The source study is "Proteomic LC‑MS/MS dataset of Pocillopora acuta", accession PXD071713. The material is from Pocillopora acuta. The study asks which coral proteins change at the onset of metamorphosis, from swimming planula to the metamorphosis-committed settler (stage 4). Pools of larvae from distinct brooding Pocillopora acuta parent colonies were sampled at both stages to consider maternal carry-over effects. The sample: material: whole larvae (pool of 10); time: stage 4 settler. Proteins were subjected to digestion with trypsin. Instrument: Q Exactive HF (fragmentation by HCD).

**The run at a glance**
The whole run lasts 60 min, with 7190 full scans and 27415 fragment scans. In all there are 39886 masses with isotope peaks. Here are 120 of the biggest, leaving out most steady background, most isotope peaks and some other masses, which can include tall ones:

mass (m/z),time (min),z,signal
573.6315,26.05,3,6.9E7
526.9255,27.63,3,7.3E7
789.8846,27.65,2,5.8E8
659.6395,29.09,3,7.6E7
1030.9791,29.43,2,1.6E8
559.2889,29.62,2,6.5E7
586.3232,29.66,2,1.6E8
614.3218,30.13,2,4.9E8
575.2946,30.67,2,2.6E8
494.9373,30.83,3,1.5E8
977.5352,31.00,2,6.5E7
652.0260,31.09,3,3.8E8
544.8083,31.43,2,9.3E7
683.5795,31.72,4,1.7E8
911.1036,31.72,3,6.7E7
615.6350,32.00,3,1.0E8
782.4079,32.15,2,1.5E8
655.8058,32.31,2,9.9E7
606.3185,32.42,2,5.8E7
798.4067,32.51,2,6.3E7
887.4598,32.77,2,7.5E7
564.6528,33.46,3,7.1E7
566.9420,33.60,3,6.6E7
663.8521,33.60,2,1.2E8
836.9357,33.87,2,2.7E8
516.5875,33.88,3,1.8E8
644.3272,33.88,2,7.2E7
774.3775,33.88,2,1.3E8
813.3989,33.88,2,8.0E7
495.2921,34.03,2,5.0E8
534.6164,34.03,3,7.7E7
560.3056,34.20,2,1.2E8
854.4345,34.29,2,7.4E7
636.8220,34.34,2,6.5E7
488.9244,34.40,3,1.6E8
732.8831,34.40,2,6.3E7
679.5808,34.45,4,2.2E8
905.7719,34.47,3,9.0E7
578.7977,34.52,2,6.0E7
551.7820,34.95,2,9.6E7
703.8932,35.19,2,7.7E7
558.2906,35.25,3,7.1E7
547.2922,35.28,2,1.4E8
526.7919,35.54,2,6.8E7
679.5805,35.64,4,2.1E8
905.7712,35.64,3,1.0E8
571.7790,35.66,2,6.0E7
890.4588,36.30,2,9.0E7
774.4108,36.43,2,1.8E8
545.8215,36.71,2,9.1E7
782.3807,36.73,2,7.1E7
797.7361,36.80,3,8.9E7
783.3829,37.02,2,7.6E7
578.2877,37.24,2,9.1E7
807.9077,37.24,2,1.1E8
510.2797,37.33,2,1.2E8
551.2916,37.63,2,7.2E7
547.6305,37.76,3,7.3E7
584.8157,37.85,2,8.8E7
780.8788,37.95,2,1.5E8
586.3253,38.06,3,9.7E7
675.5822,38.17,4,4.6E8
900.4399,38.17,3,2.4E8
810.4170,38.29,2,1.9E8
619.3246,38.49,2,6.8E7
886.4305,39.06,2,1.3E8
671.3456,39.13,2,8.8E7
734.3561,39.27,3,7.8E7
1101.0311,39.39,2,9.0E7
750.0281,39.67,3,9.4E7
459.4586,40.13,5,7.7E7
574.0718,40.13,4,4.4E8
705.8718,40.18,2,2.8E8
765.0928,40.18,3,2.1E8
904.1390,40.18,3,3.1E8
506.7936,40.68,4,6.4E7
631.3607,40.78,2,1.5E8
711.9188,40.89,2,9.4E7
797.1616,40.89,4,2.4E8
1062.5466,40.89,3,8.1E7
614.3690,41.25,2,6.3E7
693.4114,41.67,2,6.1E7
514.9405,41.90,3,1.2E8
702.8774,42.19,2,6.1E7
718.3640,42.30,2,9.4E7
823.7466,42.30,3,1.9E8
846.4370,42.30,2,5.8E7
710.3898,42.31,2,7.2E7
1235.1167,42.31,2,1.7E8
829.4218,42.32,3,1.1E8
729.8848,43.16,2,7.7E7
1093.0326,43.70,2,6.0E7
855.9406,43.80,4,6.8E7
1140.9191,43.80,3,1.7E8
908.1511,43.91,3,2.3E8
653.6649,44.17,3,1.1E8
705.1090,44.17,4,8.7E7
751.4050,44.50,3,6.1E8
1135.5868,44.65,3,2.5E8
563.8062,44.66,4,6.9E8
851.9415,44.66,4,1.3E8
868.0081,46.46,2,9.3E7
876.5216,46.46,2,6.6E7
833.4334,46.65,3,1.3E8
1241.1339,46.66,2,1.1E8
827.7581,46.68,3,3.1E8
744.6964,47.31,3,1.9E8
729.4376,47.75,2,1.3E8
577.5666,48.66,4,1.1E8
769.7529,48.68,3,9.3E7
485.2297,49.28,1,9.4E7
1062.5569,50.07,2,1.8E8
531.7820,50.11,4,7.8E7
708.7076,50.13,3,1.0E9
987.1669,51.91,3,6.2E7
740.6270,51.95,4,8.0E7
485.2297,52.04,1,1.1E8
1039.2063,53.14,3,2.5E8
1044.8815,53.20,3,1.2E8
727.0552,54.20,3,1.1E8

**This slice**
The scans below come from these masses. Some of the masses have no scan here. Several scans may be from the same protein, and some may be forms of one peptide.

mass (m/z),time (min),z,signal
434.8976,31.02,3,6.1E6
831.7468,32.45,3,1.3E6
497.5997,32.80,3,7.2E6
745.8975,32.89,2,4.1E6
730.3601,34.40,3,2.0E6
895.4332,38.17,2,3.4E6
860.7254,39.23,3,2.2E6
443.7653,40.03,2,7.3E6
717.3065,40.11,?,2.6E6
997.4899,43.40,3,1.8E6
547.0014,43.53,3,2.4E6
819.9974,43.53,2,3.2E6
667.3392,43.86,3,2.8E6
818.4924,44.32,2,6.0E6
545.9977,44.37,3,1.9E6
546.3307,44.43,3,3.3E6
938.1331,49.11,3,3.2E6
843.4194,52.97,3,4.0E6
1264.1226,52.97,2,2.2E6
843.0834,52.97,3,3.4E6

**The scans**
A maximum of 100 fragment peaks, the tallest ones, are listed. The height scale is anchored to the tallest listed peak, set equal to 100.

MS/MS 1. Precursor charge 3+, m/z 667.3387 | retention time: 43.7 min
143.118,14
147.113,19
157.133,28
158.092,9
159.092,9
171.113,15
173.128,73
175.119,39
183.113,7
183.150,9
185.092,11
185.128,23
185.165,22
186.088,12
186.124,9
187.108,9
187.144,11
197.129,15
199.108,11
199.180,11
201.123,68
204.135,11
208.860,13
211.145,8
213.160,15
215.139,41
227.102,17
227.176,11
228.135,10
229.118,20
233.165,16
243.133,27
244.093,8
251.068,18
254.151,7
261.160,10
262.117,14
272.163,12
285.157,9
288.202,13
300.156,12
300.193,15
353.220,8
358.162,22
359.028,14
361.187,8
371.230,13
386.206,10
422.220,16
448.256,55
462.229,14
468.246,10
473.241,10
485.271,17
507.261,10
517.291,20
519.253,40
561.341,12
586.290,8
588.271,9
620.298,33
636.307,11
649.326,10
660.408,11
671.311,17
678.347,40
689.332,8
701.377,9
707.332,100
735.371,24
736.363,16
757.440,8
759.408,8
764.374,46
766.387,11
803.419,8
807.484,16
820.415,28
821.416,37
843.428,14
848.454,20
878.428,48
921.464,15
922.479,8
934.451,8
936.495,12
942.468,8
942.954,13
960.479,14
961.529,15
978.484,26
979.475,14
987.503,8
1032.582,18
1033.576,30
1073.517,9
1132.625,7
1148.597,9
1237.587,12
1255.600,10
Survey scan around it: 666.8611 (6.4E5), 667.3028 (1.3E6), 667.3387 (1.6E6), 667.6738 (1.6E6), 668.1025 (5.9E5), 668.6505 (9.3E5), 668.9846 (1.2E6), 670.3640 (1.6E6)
Call: SLANVLFGGYGTLSTGTGER
Chance of being right: 99%
Source protein: NAD(P) transhydrogenase, mitochondrial (pdam_00011077, A0A3M6UTM8, Pocillopora damicornis)
Ions assigned:
158.092 y1-NH3
173.128 a2
175.119 y1
183.113 b2-H2O
201.123 b2
254.151 b3-H2O
262.117 int. FGG
272.163 b3
285.157 int. ANV
361.187 y3
386.206 b4
462.229 y4
468.246 b5-NH3
485.271 b5
519.253 y5
620.298 y6
707.332 y7
820.415 y8
921.464 y9
960.479 y10-H2O
978.484 y10
1237.587 y13-H2O
1255.600 y13

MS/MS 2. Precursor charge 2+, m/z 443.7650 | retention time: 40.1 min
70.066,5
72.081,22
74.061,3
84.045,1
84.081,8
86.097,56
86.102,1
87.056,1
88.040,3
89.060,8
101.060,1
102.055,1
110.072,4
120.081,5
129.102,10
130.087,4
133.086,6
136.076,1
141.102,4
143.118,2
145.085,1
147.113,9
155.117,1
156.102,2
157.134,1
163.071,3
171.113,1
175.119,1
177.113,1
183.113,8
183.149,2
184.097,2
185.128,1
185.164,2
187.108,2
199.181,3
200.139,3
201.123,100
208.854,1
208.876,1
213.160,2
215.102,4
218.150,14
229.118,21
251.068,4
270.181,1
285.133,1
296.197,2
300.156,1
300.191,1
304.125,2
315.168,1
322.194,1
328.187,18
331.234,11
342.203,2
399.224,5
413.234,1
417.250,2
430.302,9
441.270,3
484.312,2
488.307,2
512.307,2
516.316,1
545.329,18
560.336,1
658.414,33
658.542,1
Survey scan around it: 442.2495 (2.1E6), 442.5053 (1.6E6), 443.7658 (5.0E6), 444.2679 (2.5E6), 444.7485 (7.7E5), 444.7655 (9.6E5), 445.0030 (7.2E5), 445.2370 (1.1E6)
Call: DLLDVLAK
Chance of being right: 99%
Source protein: NAD(P) transhydrogenase, mitochondrial (pdam_00011077, A0A3M6UTM8, Pocillopora damicornis)
Ions assigned:
72.081 Imm-V
84.081 Imm-K-NH3
86.097 Imm-L/I
88.040 a1
129.102 y1-H2O
130.087 y1-NH3
147.113 y1
157.134 int. LA-CO
185.128 int. LA
185.164 int. VL-CO
187.108 int. DV-CO
200.139 y2-H2O
201.123 a2
213.160 int. VL
215.102 int. DV
218.150 y2
229.118 b2
328.187 int. LDV
331.234 y3
342.203 b3
399.224 int. DVLA
430.302 y4
441.270 int. LLDV
545.329 y5
658.414 y6

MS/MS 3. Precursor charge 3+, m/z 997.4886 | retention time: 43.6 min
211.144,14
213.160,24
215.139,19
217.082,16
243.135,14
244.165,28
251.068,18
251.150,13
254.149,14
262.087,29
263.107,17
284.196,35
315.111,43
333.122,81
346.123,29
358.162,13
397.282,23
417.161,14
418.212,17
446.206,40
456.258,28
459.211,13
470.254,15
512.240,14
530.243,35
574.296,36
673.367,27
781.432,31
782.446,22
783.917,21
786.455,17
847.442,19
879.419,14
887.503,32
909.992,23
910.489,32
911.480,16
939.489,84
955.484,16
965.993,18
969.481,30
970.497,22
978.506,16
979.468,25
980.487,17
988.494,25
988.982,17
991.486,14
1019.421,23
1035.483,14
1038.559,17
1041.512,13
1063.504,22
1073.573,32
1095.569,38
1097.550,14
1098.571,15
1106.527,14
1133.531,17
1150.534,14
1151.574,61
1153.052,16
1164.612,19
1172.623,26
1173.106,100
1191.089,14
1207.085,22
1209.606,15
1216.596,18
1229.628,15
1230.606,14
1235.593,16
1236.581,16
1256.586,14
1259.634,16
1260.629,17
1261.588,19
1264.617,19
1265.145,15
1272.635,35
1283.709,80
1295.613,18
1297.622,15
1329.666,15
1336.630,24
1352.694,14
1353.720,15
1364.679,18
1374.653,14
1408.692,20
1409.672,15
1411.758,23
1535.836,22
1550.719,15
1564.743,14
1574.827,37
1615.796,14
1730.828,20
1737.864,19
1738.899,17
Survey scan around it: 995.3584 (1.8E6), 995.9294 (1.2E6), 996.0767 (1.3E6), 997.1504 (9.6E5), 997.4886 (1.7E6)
Call: C[Carbamidomethyl]TAIIEPSENHYYQPLWTLVGGGVER selected as M+1
Chance of being right: 99%
Source protein: Sulfide:quinone oxidoreductase, mitochondrial (pdam_00001077, A0A3M6V267, Pocillopora damicornis)
Ions assigned:
262.087 b2
315.111 b3-H2O
333.122 b3
418.212 a4
446.206 b4
574.296 y6
673.367 y7
786.455 y8
887.503 y9
991.486 precursor-NH3(3+)
1073.573 y10
1150.534 b19-NH3(2+)
1151.574 y20(2+)
1207.085 y21-H2O(2+)
1256.586 b22-H2O(2+)
1272.635 y22(2+)
1283.709 y12
1364.679 y24(2+)
1411.758 y13
1574.827 y14
1737.864 y15

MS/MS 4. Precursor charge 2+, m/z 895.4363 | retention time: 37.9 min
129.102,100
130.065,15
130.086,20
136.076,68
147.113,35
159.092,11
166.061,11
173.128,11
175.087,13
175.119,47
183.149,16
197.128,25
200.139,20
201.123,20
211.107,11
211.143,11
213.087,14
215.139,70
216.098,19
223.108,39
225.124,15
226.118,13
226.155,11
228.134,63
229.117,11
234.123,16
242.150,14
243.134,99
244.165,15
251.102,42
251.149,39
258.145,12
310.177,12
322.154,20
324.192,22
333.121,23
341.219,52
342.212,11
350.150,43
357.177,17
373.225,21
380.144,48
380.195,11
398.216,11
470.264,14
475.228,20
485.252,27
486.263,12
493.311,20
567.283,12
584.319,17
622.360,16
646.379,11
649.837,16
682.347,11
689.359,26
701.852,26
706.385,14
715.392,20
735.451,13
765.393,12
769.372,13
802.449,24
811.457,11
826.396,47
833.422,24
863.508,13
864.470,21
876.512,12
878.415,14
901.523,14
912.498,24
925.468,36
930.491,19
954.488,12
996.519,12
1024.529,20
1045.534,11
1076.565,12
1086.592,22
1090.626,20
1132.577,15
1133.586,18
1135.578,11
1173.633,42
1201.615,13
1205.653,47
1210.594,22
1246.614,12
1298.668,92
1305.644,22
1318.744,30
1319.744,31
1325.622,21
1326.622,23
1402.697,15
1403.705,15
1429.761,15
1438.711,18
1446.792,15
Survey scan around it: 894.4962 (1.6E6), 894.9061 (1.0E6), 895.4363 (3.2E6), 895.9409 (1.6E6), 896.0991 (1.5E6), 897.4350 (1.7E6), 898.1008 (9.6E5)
Call: unassigned

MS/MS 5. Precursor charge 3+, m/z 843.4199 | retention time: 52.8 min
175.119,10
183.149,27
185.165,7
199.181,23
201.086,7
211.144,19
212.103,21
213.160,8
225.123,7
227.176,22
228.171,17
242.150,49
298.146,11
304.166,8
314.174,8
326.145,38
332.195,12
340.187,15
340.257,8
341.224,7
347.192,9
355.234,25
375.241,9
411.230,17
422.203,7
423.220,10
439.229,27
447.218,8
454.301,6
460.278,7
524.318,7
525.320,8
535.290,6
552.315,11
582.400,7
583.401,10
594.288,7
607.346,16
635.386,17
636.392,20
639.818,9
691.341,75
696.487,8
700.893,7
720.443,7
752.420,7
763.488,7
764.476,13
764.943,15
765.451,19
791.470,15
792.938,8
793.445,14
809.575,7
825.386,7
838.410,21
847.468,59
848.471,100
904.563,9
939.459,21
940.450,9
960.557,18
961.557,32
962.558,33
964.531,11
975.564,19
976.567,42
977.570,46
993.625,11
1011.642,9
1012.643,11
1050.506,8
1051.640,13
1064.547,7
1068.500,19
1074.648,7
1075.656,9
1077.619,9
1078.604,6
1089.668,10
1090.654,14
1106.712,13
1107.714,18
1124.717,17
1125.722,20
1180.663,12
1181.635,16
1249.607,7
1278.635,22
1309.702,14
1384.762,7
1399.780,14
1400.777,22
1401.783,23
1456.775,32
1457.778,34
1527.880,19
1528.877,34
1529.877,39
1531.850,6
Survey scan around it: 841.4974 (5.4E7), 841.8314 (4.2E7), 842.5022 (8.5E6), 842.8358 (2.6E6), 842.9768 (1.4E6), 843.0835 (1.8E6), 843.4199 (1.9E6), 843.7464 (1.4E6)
Call: LILAEFDFNGEPLETFPFDQGK selected as M+1
Chance of being right: 85%
Source protein: Sulfide:quinone oxidoreductase, mitochondrial (pdam_00001077, A0A3M6V267, Pocillopora damicornis)
Ions assigned:
199.181 a2
227.176 b2
332.195 y3
340.257 b3
447.218 y4
594.288 y5
639.818 y11(2+)
691.341 y6
838.410 y7
939.459 y8
1068.500 y9
1249.607 b11
1278.635 y11

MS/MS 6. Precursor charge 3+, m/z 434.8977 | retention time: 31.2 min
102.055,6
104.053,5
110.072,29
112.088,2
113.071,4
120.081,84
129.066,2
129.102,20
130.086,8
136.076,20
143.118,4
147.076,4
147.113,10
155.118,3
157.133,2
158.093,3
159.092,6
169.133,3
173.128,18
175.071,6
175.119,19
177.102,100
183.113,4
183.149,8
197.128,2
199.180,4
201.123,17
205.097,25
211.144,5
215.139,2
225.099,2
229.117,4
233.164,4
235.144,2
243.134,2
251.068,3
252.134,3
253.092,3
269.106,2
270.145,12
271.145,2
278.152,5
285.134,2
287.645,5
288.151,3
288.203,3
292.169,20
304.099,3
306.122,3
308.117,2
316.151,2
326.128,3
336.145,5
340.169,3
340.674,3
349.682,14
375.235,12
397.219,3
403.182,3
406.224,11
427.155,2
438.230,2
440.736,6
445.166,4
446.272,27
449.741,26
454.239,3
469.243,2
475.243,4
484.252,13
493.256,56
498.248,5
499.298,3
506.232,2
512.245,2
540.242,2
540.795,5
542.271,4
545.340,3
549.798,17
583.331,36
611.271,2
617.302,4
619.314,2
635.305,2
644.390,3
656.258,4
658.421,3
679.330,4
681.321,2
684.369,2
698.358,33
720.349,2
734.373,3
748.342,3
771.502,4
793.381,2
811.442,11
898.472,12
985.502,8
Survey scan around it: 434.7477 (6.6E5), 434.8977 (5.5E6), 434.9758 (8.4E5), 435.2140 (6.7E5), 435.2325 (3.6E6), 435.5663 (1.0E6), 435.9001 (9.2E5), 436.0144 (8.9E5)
Call: GFLSSLDHASIR
Chance of being right: 99%
Source protein: Cytochrome c1, heme protein, mitochondrial (pdam_00018807, A0A3M6UD76, Pocillopora damicornis)
Ions assigned:
110.072 Imm-H
112.088 Imm-R-NH3
120.081 Imm-F
147.076 int. SS-CO
158.093 y1-NH3
173.128 int. LS-CO
175.071 int. SS
175.119 y1
177.102 a2
183.113 int. LS-H2O
201.123 int. LS
205.097 b2
225.099 int. DH-CO
229.117 int. LD
253.092 int. DH
288.203 y2
292.169 y5(2+)
316.151 int. SLD
340.674 y6-H2O(2+)
349.682 y6(2+)
375.235 y3
397.219 y7-H2O(2+)
403.182 int. SSLD
406.224 y7(2+)
440.736 y8-H2O(2+)
446.272 y4
449.741 y8(2+)
484.252 y9-H2O(2+)
493.256 y9(2+)
540.795 y10-H2O(2+)
549.798 y10(2+)
583.331 y5
698.358 y6
720.349 b7
811.442 y7
898.472 y8
985.502 y9

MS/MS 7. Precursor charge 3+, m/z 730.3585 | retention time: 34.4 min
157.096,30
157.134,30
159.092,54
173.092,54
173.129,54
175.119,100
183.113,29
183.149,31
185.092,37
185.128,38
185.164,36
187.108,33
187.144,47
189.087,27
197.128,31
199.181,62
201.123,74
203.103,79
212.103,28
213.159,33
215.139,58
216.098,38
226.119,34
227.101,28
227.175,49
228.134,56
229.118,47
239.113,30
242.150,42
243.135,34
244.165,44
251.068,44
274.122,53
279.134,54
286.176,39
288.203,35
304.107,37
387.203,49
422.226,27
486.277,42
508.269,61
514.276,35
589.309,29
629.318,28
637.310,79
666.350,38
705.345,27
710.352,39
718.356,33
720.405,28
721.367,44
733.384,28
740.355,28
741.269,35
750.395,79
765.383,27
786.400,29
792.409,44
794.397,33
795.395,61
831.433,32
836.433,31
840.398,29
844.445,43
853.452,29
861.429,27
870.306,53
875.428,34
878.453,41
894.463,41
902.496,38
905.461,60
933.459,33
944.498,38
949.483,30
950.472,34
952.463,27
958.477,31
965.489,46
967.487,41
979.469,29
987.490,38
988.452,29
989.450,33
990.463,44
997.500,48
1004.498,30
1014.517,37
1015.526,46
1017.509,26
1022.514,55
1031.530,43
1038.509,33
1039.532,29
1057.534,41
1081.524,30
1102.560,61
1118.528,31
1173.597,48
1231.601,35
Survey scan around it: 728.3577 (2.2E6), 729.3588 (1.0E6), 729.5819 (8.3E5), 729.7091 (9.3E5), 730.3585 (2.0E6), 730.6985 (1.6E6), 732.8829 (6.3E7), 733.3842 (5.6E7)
Call: ITGTHTEINAEGAVEMLTSSK
Chance of being right: 90%
Source protein: NAD(P) transhydrogenase, mitochondrial (pdam_00011077, A0A3M6UTM8, Pocillopora damicornis)
Ions assigned:
187.144 a2
197.128 b2-H2O
203.103 y4-NH3(2+)
215.139 b2
228.134 int. GAV
244.165 a3
422.226 y4
666.350 y6
740.355 b7
795.395 y7
840.398 y16(2+)
853.452 b8
875.428 b17-H2O(2+)
894.463 y8
949.483 b9-H2O
950.472 b9-NH3
965.489 y9
967.487 b9
979.469 y19-NH3(2+)
1004.498 y10-H2O
1022.514 y10
1038.509 b10

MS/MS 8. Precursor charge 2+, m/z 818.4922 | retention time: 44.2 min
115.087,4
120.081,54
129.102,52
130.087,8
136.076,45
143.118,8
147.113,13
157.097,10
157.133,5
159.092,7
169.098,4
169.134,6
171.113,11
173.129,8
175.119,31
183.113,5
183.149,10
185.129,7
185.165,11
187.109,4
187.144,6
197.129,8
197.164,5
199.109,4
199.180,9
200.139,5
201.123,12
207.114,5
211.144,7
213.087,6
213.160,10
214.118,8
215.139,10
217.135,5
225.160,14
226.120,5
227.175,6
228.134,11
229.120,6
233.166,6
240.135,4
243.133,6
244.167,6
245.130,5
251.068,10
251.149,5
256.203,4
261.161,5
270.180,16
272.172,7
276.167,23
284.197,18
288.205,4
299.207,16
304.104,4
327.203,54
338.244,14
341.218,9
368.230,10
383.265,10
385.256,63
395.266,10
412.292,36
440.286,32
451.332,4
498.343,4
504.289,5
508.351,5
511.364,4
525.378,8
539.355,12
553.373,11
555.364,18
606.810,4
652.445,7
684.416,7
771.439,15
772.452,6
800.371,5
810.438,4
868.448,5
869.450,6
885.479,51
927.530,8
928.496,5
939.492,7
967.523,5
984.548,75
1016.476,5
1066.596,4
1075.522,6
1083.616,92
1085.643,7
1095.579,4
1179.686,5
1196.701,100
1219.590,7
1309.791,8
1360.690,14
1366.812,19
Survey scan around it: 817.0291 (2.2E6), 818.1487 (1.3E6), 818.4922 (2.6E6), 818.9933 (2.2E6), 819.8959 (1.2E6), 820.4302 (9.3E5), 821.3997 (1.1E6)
Call: GVLGIIVVNSEGIPIR
Chance of being right: 99%
Source protein: Roadblock/LAMTOR2 domain-containing protein (pdam_00015293, A0A3M6TNW5, Pocillopora damicornis)
Ions assigned:
129.102 a2
143.118 int. LG-CO
157.097 b2
171.113 int. LG
175.119 y1
183.149 int. IP-CO
185.165 int. VL-CO
199.180 int. II-CO
211.144 int. IP
213.160 int. VL
214.118 int. VN
227.175 int. II
270.180 b3
284.197 int. LGI
288.205 y2
299.207 a4
327.203 b4
368.230 y3-NH3
383.265 int. VLGI
385.256 y3
412.292 a5
440.286 b5
498.343 y4
525.378 a6
553.373 b6
555.364 y5
652.445 b7
684.416 y6
771.439 y7
868.448 y8-NH3
885.479 y8
967.523 y9-NH3
984.548 y9
1066.596 y10-NH3
1083.616 y10
1179.686 y11-NH3
1196.701 y11
1309.791 y12
1366.812 y13

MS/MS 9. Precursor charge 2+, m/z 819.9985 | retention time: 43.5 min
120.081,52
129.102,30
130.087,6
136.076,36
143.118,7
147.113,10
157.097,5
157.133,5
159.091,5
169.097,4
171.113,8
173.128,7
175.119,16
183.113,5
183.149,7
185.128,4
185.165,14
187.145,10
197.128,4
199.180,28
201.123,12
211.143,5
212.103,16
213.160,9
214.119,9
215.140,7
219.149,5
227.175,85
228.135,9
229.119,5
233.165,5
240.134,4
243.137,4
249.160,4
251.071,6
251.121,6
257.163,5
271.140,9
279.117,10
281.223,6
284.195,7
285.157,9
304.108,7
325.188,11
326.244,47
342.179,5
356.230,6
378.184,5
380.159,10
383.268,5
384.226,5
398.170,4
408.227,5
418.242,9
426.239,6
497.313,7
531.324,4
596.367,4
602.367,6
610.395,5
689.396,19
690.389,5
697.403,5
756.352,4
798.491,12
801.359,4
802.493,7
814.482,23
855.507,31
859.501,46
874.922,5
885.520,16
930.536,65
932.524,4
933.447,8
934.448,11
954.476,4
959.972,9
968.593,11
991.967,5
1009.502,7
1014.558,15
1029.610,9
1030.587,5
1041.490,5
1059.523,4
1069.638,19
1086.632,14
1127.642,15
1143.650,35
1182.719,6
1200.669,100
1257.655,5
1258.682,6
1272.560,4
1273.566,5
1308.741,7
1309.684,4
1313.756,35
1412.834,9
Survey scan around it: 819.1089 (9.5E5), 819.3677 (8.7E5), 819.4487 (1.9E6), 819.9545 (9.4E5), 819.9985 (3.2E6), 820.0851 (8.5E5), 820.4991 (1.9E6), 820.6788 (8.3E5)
Call: ILVIGGGVAGLSAIATAR
Chance of being right: 99%
Source protein: NAD(P) transhydrogenase, mitochondrial (pdam_00011077, A0A3M6UTM8, Pocillopora damicornis)
Ions assigned:
129.102 int. GV-CO
143.118 int. IG-CO
157.097 int. GV
157.133 int. AI-CO
171.113 int. IG
173.128 int. LS-CO
175.119 y1
183.113 int. LS-H2O
185.128 int. AI
185.165 int. LV-CO
199.180 a2
201.123 int. LS
213.160 int. LV
214.119 int. GGV
227.175 b2
228.135 int. IGG
271.140 int. GGGV
285.157 int. IGGG
326.244 b3
383.268 int. LVIG
418.242 y4
531.324 y5
602.367 y6
610.395 b7
689.396 y7
859.501 y9
930.536 y10
1029.610 y11
1086.632 y12
1143.650 y13
1200.669 y14
1313.756 y15
1412.834 y16

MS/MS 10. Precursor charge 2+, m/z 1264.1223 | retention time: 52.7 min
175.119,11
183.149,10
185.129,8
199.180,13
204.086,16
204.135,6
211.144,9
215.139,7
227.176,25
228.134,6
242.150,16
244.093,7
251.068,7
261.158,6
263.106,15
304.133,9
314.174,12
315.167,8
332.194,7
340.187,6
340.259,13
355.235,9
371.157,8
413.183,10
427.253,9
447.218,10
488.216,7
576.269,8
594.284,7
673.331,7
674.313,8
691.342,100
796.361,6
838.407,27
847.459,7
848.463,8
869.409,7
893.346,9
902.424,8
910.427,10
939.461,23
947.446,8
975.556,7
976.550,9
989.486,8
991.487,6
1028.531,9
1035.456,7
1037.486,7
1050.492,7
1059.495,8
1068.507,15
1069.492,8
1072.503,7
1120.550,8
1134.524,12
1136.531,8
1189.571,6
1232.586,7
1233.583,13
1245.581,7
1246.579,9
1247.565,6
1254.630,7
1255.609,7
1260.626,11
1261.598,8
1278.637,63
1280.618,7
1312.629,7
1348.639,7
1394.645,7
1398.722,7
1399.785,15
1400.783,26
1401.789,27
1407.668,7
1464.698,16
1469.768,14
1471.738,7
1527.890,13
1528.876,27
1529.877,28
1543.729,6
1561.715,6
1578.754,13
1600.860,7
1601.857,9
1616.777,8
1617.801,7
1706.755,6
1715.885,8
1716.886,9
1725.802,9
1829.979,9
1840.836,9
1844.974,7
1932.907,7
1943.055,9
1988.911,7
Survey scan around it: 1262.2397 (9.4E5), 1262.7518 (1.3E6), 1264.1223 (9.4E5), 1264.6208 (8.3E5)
Call: LILAEFDFNGEPLETFPFDQGK
Chance of being right: 99%
Source protein: Sulfide:quinone oxidoreductase, mitochondrial (pdam_00001077, A0A3M6V267, Pocillopora damicornis)
Ions assigned:
199.180 a2
204.135 y2
227.176 b2
315.167 y3-NH3
332.194 y3
340.187 int. EPL
340.259 b3
427.253 int. ILAE
447.218 y4
488.216 int. PFDQ
576.269 y5-H2O
594.284 y5
673.331 y6-H2O
674.313 y6-NH3
691.342 y6
838.407 y7
939.461 y8
1050.492 y9-H2O
1068.507 y9
1120.550 b10
1232.586 b11-NH3
1255.609 precursor-NH3(2+)
1260.626 y11-H2O
1261.598 y11-NH3
1278.637 y11
1407.668 y12
1464.698 y13
1561.715 y14-NH3
1578.754 y14
1725.802 y15
1840.836 y16

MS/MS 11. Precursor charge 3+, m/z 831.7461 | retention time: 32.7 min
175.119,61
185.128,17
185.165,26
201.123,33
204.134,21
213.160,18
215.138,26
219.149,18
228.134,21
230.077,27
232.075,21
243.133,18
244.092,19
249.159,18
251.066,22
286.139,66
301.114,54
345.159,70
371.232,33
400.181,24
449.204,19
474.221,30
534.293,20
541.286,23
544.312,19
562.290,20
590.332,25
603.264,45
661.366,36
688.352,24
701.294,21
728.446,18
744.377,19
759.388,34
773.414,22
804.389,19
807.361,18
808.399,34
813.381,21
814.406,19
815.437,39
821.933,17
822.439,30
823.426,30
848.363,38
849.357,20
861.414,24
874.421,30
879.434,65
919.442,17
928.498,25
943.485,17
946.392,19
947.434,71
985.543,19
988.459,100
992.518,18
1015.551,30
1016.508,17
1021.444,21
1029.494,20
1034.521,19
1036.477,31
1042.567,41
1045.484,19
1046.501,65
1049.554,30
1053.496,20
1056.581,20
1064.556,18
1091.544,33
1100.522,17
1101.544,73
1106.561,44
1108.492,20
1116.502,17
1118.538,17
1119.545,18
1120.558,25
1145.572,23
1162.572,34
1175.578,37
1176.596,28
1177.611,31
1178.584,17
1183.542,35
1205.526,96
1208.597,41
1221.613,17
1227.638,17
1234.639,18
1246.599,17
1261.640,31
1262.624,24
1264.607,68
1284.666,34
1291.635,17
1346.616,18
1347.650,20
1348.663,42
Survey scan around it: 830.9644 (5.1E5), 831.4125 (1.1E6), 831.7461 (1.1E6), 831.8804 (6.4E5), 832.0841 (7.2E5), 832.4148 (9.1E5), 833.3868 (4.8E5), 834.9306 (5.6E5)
Call: GQHSYQFVVVGGGAGGLAM[Oxidation]ASTLNR
Chance of being right: 99%
Source protein: Sulfide:quinone oxidoreductase, mitochondrial (pdam_00001077, A0A3M6V267, Pocillopora damicornis)
Ions assigned:
175.119 y1
228.134 int. GGL
474.221 b8(2+)
590.332 y5
661.366 y6
701.294 b6
808.399 y7
815.437 y8-CH4SO
823.426 y18(2+)
848.363 b7
861.414 y8-H2O
879.434 y8
919.442 a8
947.434 b8
985.543 y10-CH4SO
992.518 y9
1042.567 y11-CH4SO
1046.501 b9
1049.554 y10
1106.561 y11
1145.572 b10
1177.611 y12
1227.638 y14-CH4SO
1234.639 y13
1284.666 y15-CH4SO
1291.635 y14
1348.663 y15

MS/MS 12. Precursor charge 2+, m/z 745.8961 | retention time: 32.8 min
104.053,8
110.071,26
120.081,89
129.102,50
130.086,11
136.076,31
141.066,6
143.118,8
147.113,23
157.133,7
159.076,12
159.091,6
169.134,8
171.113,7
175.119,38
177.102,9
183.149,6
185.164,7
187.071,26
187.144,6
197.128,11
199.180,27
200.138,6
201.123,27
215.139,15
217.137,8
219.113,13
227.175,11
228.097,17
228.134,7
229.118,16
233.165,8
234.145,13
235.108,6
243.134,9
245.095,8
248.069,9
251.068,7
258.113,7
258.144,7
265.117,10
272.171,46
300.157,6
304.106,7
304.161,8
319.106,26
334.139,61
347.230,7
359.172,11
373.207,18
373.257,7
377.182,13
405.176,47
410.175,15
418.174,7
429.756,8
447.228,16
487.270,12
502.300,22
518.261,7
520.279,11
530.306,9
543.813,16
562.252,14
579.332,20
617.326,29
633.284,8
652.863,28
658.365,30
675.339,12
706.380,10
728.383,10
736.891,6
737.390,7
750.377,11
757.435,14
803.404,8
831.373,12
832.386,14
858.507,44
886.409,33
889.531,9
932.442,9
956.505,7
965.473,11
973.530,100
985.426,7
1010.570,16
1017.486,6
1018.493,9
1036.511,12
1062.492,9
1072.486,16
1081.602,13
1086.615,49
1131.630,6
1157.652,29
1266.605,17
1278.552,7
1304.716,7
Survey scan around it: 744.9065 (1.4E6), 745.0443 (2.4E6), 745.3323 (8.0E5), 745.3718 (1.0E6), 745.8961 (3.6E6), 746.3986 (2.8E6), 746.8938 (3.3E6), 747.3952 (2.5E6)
Call: GEFAIDLKDEVVR
Chance of being right: 99%
Source protein: NAD(P) transhydrogenase, mitochondrial (pdam_00011077, A0A3M6UTM8, Pocillopora damicornis)
Ions assigned:
120.081 Imm-F
159.076 a2
175.119 y1
187.071 b2
201.123 int. ID-CO
219.113 int. FA
229.118 int. ID
300.157 int. AID
334.139 b3
373.257 y3
377.182 a4
405.176 b4
429.756 y7(2+)
487.270 y8(2+)
502.300 y4
518.261 b5
543.813 y9(2+)
579.332 y10(2+)
617.326 y5
633.284 b6
652.863 y11(2+)
736.891 precursor-H2O(2+)
737.390 precursor-NH3(2+)
858.507 y7
956.505 y8-NH3
973.530 y8
1086.615 y9
1157.652 y10
1304.716 y11

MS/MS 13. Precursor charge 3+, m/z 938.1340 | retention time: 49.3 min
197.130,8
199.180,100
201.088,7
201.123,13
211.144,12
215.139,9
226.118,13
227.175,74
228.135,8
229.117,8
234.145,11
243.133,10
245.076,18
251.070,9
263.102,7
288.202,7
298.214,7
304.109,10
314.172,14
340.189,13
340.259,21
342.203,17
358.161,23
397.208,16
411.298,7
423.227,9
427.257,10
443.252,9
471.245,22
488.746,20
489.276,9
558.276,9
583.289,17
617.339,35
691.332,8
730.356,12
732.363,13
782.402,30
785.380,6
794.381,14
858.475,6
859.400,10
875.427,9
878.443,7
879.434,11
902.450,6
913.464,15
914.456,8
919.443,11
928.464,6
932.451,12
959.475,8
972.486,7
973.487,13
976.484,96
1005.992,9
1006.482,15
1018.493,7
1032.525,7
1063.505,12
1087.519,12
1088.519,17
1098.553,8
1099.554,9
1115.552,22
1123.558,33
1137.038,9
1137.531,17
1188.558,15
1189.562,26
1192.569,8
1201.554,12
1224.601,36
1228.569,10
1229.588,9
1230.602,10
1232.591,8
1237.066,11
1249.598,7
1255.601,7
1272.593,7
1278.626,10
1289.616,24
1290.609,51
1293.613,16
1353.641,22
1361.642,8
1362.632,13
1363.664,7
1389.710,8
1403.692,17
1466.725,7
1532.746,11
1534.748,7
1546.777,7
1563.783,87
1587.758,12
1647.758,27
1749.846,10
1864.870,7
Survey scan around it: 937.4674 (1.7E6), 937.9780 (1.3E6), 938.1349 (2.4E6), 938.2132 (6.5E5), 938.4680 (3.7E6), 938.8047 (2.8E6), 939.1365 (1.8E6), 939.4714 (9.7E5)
Relative to scan 10, the neutral mass is about 285.15 Da heavier. The peaks in common include that scan's b2 and b3. Moved by the same mass: that scan's y2 to 489.276 (y4 here), y3 to 617.339 (y5 here), y4 to 732.363 (y6 here), y5 to 879.434 (y7 here), y6 to 976.484 (y8 here).
Call: LILAEFDFNGEPLETFPFDQGKER
Chance of being right: 99%
Source protein: Sulfide:quinone oxidoreductase, mitochondrial (pdam_00001077, A0A3M6V267, Pocillopora damicornis)
Ions assigned:
199.180 a2
201.088 int. AE
211.144 int. PL
215.139 int. LE-CO
227.175 b2
243.133 int. LE
263.102 int. FD
298.214 int. ILA
314.172 int. LAE
340.189 int. EPL
340.259 b3
397.208 int. GEPL
411.298 b4
427.257 int. ILAE
488.746 y8(2+)
489.276 y4
617.339 y5
732.363 y6
782.402 y13(2+)
875.427 y15(2+)
879.434 y7
932.451 y16(2+)
959.475 y8-NH3
976.484 y8
1005.992 y17(2+)
1063.505 y18(2+)
1123.558 y9
1137.038 y19(2+)
1137.531 y19(2+) iso1
1201.554 y20(2+)
1224.601 y10
1228.569 y21-NH3(2+)
1232.591 b11-NH3
1237.066 y21(2+)
1249.598 b11
1293.613 y22(2+)
1353.641 y11
1466.725 y12
1546.777 y13-NH3
1563.783 y13
1749.846 y15

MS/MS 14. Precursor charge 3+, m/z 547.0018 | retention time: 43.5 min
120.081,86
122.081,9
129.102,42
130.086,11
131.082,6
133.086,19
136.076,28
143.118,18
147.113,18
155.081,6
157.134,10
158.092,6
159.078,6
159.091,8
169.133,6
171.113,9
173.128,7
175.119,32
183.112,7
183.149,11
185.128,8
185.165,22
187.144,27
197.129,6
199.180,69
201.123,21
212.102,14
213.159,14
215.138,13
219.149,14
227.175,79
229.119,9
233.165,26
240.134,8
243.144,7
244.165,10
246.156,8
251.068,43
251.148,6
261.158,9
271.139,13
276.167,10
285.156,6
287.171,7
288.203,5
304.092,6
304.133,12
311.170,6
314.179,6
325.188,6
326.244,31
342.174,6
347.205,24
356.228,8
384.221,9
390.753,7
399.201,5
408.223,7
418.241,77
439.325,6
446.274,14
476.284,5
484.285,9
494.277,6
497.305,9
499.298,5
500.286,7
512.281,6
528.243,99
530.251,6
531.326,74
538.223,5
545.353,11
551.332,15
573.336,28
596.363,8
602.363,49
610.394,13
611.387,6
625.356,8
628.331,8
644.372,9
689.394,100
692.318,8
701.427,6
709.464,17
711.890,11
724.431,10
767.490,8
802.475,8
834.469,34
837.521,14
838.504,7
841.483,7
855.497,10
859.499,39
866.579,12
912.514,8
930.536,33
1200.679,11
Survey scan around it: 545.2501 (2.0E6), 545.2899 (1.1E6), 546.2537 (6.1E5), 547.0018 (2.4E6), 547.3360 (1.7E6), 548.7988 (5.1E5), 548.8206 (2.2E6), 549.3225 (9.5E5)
The same neutral mass as scan 9, in a different charge state and at about the same time. Shared peaks include scan 9's y1, y4, y5, y6, y7, y9, y10 and y14.
Call: ILVIGGGVAGLSAIATAR
Chance of being right: 99%
Source protein: NAD(P) transhydrogenase, mitochondrial (pdam_00011077, A0A3M6UTM8, Pocillopora damicornis)
Ions assigned:
131.082 int. SA-CO
143.118 int. IG-CO
157.134 int. AI-CO
158.092 y1-NH3
159.078 int. SA
171.113 int. IG
173.128 int. LS-CO
175.119 y1
183.112 int. LS-H2O
185.128 int. AI
185.165 int. LV-CO
199.180 a2
201.123 int. LS
213.159 int. LV
227.175 b2
246.156 y2
271.139 int. GGGV
285.156 int. IGGG
326.244 b3
347.205 y3
418.241 y4
439.325 b4
531.326 y5
602.363 y6
610.394 b7
689.394 y7
709.464 b8
802.475 y8
837.521 b10
841.483 y9-H2O
859.499 y9
930.536 y10
1200.679 y14

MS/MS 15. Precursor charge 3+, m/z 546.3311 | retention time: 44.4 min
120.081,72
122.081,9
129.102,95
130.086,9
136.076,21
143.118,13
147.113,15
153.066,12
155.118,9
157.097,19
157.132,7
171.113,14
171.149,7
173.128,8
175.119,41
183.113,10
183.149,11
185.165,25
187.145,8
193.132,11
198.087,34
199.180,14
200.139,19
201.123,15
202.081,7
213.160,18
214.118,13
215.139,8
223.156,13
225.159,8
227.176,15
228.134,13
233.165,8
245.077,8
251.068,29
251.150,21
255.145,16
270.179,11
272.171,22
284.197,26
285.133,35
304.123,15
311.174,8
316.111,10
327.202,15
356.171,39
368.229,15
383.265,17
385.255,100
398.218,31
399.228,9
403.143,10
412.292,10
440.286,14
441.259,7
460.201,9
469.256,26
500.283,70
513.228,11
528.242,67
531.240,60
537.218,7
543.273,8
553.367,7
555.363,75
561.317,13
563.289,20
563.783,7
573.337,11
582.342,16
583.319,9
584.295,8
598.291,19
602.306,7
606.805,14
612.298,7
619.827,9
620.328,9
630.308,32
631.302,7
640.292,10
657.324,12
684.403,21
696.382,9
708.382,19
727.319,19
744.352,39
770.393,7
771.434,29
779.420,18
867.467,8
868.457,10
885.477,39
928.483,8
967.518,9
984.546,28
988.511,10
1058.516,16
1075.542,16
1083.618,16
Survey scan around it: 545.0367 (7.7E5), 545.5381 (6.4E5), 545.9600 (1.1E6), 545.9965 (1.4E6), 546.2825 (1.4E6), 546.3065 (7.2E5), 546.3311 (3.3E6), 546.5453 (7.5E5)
Call: GVLGIIVVNSEGIPIR selected as M+1
Chance of being right: 99%
Source protein: Roadblock/LAMTOR2 domain-containing protein (pdam_00015293, A0A3M6TNW5, Pocillopora damicornis)
Ions assigned:
129.102 a2
157.097 b2
175.119 y1
193.132 y3(2+)
270.179 b3
284.197 int. LGI
327.202 b4
368.229 y3-NH3
383.265 int. VLGI
385.255 y3
412.292 a5
440.286 b5
553.367 b6
555.363 y5
684.403 y6
771.434 y7
867.467 y8-H2O
868.457 y8-NH3
885.477 y8
967.518 y9-NH3
984.546 y9
1083.618 y10

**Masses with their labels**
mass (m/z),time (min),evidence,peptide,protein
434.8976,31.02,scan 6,GFLSSLDHASIR,"Cytochrome c1, heme protein, mitochondrial (A0A3M6UD76)"
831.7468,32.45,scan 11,GQHSYQFVVVGGGAGGLAM[Oxidation]ASTLNR,"Sulfide:quinone oxidoreductase, mitochondrial (A0A3M6V267)"
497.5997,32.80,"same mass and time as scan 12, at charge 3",GEFAIDLKDEVVR,"NAD(P) transhydrogenase, mitochondrial (A0A3M6UTM8)"
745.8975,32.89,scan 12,GEFAIDLKDEVVR,"NAD(P) transhydrogenase, mitochondrial (A0A3M6UTM8)"
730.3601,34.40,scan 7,ITGTHTEINAEGAVEMLTSSK,"NAD(P) transhydrogenase, mitochondrial (A0A3M6UTM8)"
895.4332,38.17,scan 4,no label,-
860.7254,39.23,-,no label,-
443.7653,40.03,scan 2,DLLDVLAK,"NAD(P) transhydrogenase, mitochondrial (A0A3M6UTM8)"
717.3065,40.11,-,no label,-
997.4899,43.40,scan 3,C[Carbamidomethyl]TAIIEPSENHYYQPLWTLVGGGVER selected as M+1,"Sulfide:quinone oxidoreductase, mitochondrial (A0A3M6V267)"
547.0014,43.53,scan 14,ILVIGGGVAGLSAIATAR,"NAD(P) transhydrogenase, mitochondrial (A0A3M6UTM8)"
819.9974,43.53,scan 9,ILVIGGGVAGLSAIATAR,"NAD(P) transhydrogenase, mitochondrial (A0A3M6UTM8)"
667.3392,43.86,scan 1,SLANVLFGGYGTLSTGTGER,"NAD(P) transhydrogenase, mitochondrial (A0A3M6UTM8)"
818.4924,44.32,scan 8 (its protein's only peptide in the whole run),GVLGIIVVNSEGIPIR,Roadblock/LAMTOR2 domain-containing protein (A0A3M6TNW5) (rests on one peptide)
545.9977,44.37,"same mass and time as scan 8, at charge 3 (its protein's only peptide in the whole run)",GVLGIIVVNSEGIPIR,Roadblock/LAMTOR2 domain-containing protein (A0A3M6TNW5) (rests on one peptide)
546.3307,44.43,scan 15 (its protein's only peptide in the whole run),GVLGIIVVNSEGIPIR selected as M+1,Roadblock/LAMTOR2 domain-containing protein (A0A3M6TNW5) (rests on one peptide)
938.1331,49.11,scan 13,LILAEFDFNGEPLETFPFDQGKER,"Sulfide:quinone oxidoreductase, mitochondrial (A0A3M6V267)"
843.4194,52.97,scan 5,LILAEFDFNGEPLETFPFDQGK selected as M+1,"Sulfide:quinone oxidoreductase, mitochondrial (A0A3M6V267)"
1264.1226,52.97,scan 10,LILAEFDFNGEPLETFPFDQGK,"Sulfide:quinone oxidoreductase, mitochondrial (A0A3M6V267)"
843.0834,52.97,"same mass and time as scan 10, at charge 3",LILAEFDFNGEPLETFPFDQGK,"Sulfide:quinone oxidoreductase, mitochondrial (A0A3M6V267)"

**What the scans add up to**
- Scans 1, 2, 7, 9, 12 and 14: 5 peptides of NAD(P) transhydrogenase, mitochondrial (pdam_00011077, A0A3M6UTM8, Pocillopora damicornis). These scans cover residues 177-184, 245-262, 419-431, 885-904 and 907-927 of its 1082 residues.
- Scans 3, 5, 10, 11 and 13: 4 peptides of Sulfide:quinone oxidoreductase, mitochondrial (pdam_00001077, A0A3M6V267, Pocillopora damicornis). These scans cover residues 27-51, 56-81 and 378-401 of its 441 residues.